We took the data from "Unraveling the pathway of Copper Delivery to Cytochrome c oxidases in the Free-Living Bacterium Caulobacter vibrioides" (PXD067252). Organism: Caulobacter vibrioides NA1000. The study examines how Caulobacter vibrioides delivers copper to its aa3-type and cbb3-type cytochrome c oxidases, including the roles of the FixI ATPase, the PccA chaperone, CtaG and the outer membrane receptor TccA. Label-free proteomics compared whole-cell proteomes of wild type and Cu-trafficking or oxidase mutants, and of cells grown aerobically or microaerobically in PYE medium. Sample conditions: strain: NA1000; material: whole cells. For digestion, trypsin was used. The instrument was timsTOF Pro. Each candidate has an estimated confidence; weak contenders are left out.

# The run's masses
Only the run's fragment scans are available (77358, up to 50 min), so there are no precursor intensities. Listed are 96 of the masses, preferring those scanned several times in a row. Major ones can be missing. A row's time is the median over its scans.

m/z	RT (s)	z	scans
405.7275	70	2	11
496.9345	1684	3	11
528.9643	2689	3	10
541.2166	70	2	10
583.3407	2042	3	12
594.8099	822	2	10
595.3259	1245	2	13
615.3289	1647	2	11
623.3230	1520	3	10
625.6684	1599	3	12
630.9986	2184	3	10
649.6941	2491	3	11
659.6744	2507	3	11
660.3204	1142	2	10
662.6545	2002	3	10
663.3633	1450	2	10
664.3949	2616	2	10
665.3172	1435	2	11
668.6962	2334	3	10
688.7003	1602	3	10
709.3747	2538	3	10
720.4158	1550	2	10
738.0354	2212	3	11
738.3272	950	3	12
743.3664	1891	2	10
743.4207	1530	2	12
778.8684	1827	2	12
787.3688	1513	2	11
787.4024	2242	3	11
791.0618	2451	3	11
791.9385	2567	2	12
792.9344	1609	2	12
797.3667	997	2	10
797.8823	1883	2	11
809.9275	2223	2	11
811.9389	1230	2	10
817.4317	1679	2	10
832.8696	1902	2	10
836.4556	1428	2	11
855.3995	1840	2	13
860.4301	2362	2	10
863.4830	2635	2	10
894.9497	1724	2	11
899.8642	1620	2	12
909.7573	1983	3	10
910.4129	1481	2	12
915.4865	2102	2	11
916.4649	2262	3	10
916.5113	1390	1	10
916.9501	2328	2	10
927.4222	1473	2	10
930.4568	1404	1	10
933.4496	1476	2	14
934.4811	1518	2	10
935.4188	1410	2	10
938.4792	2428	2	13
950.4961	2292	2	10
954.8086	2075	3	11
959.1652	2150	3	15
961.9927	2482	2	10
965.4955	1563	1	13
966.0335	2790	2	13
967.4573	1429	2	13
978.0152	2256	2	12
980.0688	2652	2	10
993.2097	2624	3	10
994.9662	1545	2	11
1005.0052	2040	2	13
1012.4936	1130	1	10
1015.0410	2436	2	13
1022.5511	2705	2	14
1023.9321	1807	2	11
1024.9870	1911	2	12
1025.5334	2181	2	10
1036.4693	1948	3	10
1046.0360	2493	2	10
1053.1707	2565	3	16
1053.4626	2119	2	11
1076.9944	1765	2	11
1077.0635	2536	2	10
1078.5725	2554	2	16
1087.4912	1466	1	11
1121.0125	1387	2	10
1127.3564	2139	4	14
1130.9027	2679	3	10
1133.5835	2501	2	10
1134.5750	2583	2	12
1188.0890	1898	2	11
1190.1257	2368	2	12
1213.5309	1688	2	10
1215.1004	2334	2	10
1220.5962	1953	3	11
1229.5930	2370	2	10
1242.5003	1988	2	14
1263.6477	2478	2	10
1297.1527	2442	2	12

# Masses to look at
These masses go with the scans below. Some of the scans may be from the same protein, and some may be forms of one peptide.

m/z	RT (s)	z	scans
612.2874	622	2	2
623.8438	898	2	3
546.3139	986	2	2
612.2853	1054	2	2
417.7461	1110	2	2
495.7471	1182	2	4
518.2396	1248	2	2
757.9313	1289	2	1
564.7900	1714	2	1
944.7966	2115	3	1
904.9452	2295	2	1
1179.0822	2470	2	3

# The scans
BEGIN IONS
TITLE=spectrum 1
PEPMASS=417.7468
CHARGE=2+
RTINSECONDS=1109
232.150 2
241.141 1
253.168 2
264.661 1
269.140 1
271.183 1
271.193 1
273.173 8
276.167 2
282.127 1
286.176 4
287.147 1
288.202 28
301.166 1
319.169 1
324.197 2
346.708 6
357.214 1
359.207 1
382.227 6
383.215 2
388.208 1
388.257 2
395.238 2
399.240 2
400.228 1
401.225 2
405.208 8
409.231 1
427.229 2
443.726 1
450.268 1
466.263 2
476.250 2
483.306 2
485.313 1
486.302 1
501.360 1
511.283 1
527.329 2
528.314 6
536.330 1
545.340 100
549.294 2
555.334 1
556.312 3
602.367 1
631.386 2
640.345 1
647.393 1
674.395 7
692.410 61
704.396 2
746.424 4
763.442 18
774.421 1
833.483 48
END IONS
Possible peptides: {"AAFKELR": 0.98}
Protein: Elongation factor G (fusA, B8H414)
Peak assignments: 545.340: y4; 692.410: y5; 288.202: y2; 763.442: y6; 273.173: y4++; 674.395: y5-H2O; 382.227: y6++; 346.708: y5++; 528.314: y4-NH3; 746.424: y6-NH3; 399.240: y3-H2O; 476.250: int AFKE; 527.329: y4-H2O; 264.661: y4-NH3++; 400.228: b4-H2O; 409.231: prec-NH3++

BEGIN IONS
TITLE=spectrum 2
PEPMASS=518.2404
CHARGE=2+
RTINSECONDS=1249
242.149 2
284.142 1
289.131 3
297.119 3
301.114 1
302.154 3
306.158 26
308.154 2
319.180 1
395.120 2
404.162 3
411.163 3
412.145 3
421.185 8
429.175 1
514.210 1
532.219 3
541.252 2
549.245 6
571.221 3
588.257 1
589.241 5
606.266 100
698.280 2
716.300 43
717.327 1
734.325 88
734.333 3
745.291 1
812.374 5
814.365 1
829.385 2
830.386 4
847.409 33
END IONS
Possible peptides: {"GMIQGQDMR": 0.99}
Protein: Elongation factor G (fusA, B8H414)
Peak assignments: 606.266: y5; 734.325: y6; 847.409: y7; 306.158: y2; 421.185: y3; 549.245: y4; 589.241: y5-NH3; 830.386: y7-NH3; 532.219: y4-NH3; 302.154: b3; 289.131: y2-NH3; 404.162: y3-NH3; 242.149: int IQ; 301.114: int GQD; 429.175: int QGQD; 284.142: b3-H2O; 588.257: y5-H2O

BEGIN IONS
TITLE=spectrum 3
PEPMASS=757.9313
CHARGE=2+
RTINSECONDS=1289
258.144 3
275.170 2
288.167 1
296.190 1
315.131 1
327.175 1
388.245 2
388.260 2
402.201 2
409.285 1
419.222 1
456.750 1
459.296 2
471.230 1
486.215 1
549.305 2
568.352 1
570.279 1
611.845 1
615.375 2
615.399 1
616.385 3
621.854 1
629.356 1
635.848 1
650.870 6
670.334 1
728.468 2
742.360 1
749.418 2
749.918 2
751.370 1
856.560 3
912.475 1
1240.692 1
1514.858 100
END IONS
Possible peptides: {"SKADQEKLGVALQK": 0.90}
Protein: Elongation factor G (fusA, B8H414)
Peak assignments: 1514.858: prec; 258.144: y2-NH3; 856.560: y8; 728.468: y7; 749.918: prec-NH3++ M+1; 615.375: y6; 388.260: y3; 275.170: y2; 402.201: b4; 459.296: y4; 749.418: prec-NH3++; 1240.692: b12; 611.845: b12-H2O++

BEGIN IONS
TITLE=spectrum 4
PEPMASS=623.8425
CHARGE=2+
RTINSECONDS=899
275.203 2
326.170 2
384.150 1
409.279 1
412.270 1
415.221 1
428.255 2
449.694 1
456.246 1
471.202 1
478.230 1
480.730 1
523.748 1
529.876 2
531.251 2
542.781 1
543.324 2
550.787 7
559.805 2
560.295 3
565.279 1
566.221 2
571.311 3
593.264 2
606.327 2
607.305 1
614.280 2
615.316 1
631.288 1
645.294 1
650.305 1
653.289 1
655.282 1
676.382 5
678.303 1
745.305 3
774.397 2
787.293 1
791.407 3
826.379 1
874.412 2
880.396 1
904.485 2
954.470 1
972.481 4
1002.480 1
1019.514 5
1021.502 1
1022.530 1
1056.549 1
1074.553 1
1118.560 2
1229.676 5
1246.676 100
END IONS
Possible peptides: {"KVDIDYTHKK": 0.99}
Protein: Elongation factor G (fusA, B8H414)
Peak assignments: 1246.676: prec; 550.787: b9++; 1019.514: y8; 676.382: y5; 972.481: b8; 791.407: y6; 571.311: b5; 559.805: y9++; 275.203: y2; 904.485: y7; 326.170: b3-NH3; 478.230: b8-NH3++; 1002.480: y8-NH3; 954.470: b8-H2O; 412.270: y3

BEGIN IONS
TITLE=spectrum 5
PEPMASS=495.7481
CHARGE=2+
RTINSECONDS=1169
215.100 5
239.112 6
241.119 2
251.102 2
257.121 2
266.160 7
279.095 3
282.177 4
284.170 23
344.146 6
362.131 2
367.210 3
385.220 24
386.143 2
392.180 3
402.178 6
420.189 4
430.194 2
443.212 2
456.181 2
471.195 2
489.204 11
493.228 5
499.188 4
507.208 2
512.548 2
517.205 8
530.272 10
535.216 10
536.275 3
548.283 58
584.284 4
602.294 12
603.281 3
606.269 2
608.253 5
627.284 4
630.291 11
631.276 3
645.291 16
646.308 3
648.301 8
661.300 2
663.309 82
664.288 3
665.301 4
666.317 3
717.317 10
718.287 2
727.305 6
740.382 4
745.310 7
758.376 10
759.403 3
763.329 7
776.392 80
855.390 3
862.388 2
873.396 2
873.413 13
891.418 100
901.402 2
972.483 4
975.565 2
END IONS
Possible peptides: {"VDIDYTHK": 0.99}
Protein: Elongation factor G (fusA, B8H414)
Peak assignments: 891.418: y7; 663.309: y5; 776.392: y6; 548.283: y4; 385.220: y3; 284.170: y2; 645.291: y5-H2O; 873.413: y7-H2O; 758.376: y6-H2O; 530.272: y4-H2O; 517.205: int DYTH; 266.160: y2-H2O; 239.112: int TH; 402.178: int YTH; 344.146: int DID; 493.228: int IDYT; 215.100: b2; 392.180: int IDY; 279.095: int DY; 367.210: y3-H2O; 507.208: int DIDY; 443.212: b4; 251.102: int DY-CO; 606.269: b5

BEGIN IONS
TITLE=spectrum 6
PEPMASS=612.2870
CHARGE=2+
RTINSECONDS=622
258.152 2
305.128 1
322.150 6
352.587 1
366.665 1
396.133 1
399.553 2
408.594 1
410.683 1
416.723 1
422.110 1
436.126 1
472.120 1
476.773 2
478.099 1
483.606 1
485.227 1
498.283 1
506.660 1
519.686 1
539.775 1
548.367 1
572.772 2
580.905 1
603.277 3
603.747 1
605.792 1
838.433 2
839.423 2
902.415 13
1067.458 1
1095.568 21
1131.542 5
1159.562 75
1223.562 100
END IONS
Possible peptides: {"RGM(ox)IQGQDM(ox)R": 0.60, "other": 0.40}
Protein: Elongation factor G (fusA, B8H414), if the peptide is right
Peak assignments: 1223.562: prec; 902.415: b8; 322.150: y2; 603.277: prec-H2O++; 305.128: y2-NH3; 1067.458: y9; 366.665: y6-H2O++

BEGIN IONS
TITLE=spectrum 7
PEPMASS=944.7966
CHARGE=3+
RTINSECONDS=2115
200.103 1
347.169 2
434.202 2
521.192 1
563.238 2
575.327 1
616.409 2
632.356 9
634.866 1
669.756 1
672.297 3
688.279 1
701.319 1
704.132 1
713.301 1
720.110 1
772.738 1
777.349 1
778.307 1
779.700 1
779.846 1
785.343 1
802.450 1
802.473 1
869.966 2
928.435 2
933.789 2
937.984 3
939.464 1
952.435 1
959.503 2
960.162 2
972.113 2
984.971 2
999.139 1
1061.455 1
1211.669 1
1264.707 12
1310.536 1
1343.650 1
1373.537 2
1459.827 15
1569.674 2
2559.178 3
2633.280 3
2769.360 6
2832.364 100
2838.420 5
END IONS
Possible peptides: {"AQFSM(ox)VYDHYDPVPQHVADEVIKK": 0.90}
Protein: Elongation factor G (fusA, B8H414)
Peak assignments: 2832.364: prec; 1459.827: y13; 632.356: y11++; 2633.280: y22; 937.984: y16++; 616.409: y5; 1373.537: b11; 347.169: b3; 563.238: b5-H2O; 434.202: b4; 1569.674: b13; 1343.650: b23++; 575.327: y10-NH3++; 785.343: b13++; 200.103: b2; 802.473: y7

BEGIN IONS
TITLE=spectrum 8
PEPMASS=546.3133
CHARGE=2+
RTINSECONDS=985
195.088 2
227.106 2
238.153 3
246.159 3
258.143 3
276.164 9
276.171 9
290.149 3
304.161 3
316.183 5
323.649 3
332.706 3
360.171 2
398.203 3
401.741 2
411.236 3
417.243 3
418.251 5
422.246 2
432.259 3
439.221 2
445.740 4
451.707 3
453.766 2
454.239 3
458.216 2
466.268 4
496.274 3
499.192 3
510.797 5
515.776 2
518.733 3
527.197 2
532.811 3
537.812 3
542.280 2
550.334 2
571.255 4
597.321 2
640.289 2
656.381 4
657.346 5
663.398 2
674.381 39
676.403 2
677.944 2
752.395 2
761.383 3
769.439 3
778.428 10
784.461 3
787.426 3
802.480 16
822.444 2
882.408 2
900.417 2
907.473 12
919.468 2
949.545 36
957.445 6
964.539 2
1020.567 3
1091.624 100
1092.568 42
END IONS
Compared with scan 1, this peptide measures about 257.13 Da heavier. Shifted by that mass, divided by the ion's charge: scan 1's y4 to 802.480 (y6 here), y4++ to 401.741 (y6++ here), y5 to 949.545 (y7 here), y6 to 1020.567 (y8 here), y6++ to 510.797 (y8++ here).
Possible peptides: {"AAFKELREK": 0.98}
Protein: Elongation factor G (fusA, B8H414)
Peak assignments: 1091.624: prec; 674.381: y5; 949.545: y7; 802.480: y6; 510.797: y8++; 418.251: b4; 657.346: y5-NH3; 656.381: y5-H2O; 466.268: y7-H2O++; 258.143: y2-H2O; 432.259: y3; 784.461: y6-H2O; 1020.567: y8; 290.149: b3; 401.741: y6++

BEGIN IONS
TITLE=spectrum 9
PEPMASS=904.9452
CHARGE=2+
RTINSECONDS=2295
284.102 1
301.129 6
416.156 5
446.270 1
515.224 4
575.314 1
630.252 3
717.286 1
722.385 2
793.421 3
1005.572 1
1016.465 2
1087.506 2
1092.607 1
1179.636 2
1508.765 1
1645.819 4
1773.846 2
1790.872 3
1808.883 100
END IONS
Possible peptides: {"YHDVDSSVLAFEIASR": 0.99}
Protein: Elongation factor G (fusA, B8H414)
Peak assignments: 1808.883: prec; 301.129: b2; 416.156: b3; 1645.819: y15; 515.224: b4; 630.252: b5; 793.421: y7; 722.385: y6; 1087.506: b10; 1179.636: y11; 1016.465: b9; 575.314: y5; 717.286: b6; 1508.765: y14; 446.270: y4; 1092.607: y10; 1005.572: y9

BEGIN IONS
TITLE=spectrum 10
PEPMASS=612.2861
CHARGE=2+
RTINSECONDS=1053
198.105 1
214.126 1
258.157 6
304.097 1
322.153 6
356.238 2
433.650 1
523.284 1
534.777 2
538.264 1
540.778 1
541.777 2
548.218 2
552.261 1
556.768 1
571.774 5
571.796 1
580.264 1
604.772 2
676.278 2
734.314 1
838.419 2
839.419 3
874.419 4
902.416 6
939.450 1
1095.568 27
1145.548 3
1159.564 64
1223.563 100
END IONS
Possible peptides: {"RGM(ox)IQGQDM(ox)R": 0.60, "other": 0.40}
Protein: Elongation factor G (fusA, B8H414), if the peptide is right
Peak assignments: 1223.563: prec; 322.153: y2; 258.157: y2-CH4SO; 902.416: b8; 874.419: a8; 548.218: y4-NH3; 838.419: b8-CH4SO; 214.126: b2

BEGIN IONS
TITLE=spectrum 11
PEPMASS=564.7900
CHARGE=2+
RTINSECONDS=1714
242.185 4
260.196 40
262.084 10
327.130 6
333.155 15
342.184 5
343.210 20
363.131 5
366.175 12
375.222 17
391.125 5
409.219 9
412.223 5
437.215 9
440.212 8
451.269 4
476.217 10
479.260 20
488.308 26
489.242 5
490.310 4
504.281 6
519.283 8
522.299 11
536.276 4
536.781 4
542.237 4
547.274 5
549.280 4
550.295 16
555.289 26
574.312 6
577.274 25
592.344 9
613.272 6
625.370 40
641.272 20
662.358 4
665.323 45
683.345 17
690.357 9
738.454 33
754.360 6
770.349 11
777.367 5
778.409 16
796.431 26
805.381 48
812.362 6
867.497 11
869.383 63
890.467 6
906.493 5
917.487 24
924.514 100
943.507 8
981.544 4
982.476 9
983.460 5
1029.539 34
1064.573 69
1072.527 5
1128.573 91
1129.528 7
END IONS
Possible peptides: {"GM(ox)GELHLDIK": 0.99}
Protein: Elongation factor G (fusA, B8H414)
Peak assignments: 924.514: y8; 1128.573: prec; 869.383: b8; 805.381: b8-CH4SO; 625.370: y5; 260.196: y2; 738.454: y6; 488.308: y4; 577.274: b6-CH4SO; 479.260: int LHLD; 641.272: b6; 375.222: y3; 366.175: int HLD; 867.497: y7; 262.084: b3; 982.476: b9; 690.357: b7-CH4SO; 437.215: int GELH; 440.212: b5-CH4SO; 754.360: b7; 504.281: y9-CH4SO++; 327.130: b4-CH4SO; 613.272: a6; 363.131: a4; 391.125: b4; 906.493: y8-H2O; 242.185: y2-H2O; 536.781: y9++ M+1; 536.276: y9++

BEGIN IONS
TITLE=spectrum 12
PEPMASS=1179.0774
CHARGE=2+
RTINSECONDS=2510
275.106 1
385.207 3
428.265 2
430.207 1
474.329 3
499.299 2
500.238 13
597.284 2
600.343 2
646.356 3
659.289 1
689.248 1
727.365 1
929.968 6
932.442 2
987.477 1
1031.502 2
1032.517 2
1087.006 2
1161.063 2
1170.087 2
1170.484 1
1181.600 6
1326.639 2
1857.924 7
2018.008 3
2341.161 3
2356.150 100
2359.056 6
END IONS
Possible peptides: {"LAAEDPSFTVSTDFESGQ(deam)TILK": 0.80, "other": 0.20}
Protein: Elongation factor G (fusA, B8H414), if the peptide is right
Peak assignments: 500.238: b5; 1857.924: y17; 474.329: y4; 385.207: b4; 932.442: b9; 1170.087: prec-H2O++; 1326.639: y12; 1087.006: y20++; 597.284: b6; 1031.502: b10

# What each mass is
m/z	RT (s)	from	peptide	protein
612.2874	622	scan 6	RGM(ox)IQGQDM(ox)R (uncertain)	fusA, if the peptide is right
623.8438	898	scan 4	KVDIDYTHKK	fusA
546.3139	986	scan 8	AAFKELREK	fusA
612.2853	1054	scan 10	RGM(ox)IQGQDM(ox)R (uncertain)	fusA, if the peptide is right
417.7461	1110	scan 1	AAFKELR	fusA
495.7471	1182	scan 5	VDIDYTHK	fusA
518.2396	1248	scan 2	GMIQGQDMR	fusA
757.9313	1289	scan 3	SKADQEKLGVALQK	fusA
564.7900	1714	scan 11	GM(ox)GELHLDIK	fusA
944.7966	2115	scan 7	AQFSM(ox)VYDHYDPVPQHVADEVIKK	fusA
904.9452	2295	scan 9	YHDVDSSVLAFEIASR	fusA
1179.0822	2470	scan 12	LAAEDPSFTVSTDFESGQ(deam)TILK (uncertain)	fusA, if the peptide is right

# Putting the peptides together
- Scans 1, 2, 3, 4, 5, 7, 8, 9 and 11: 9 peptides of Elongation factor G (fusA, B8H414). These scans cover residues 417-430, 453-462, 490-499, 572-596, 629-637 and 667-690 of its 692 residues. Scans 6, 10 and 12 may belong here too.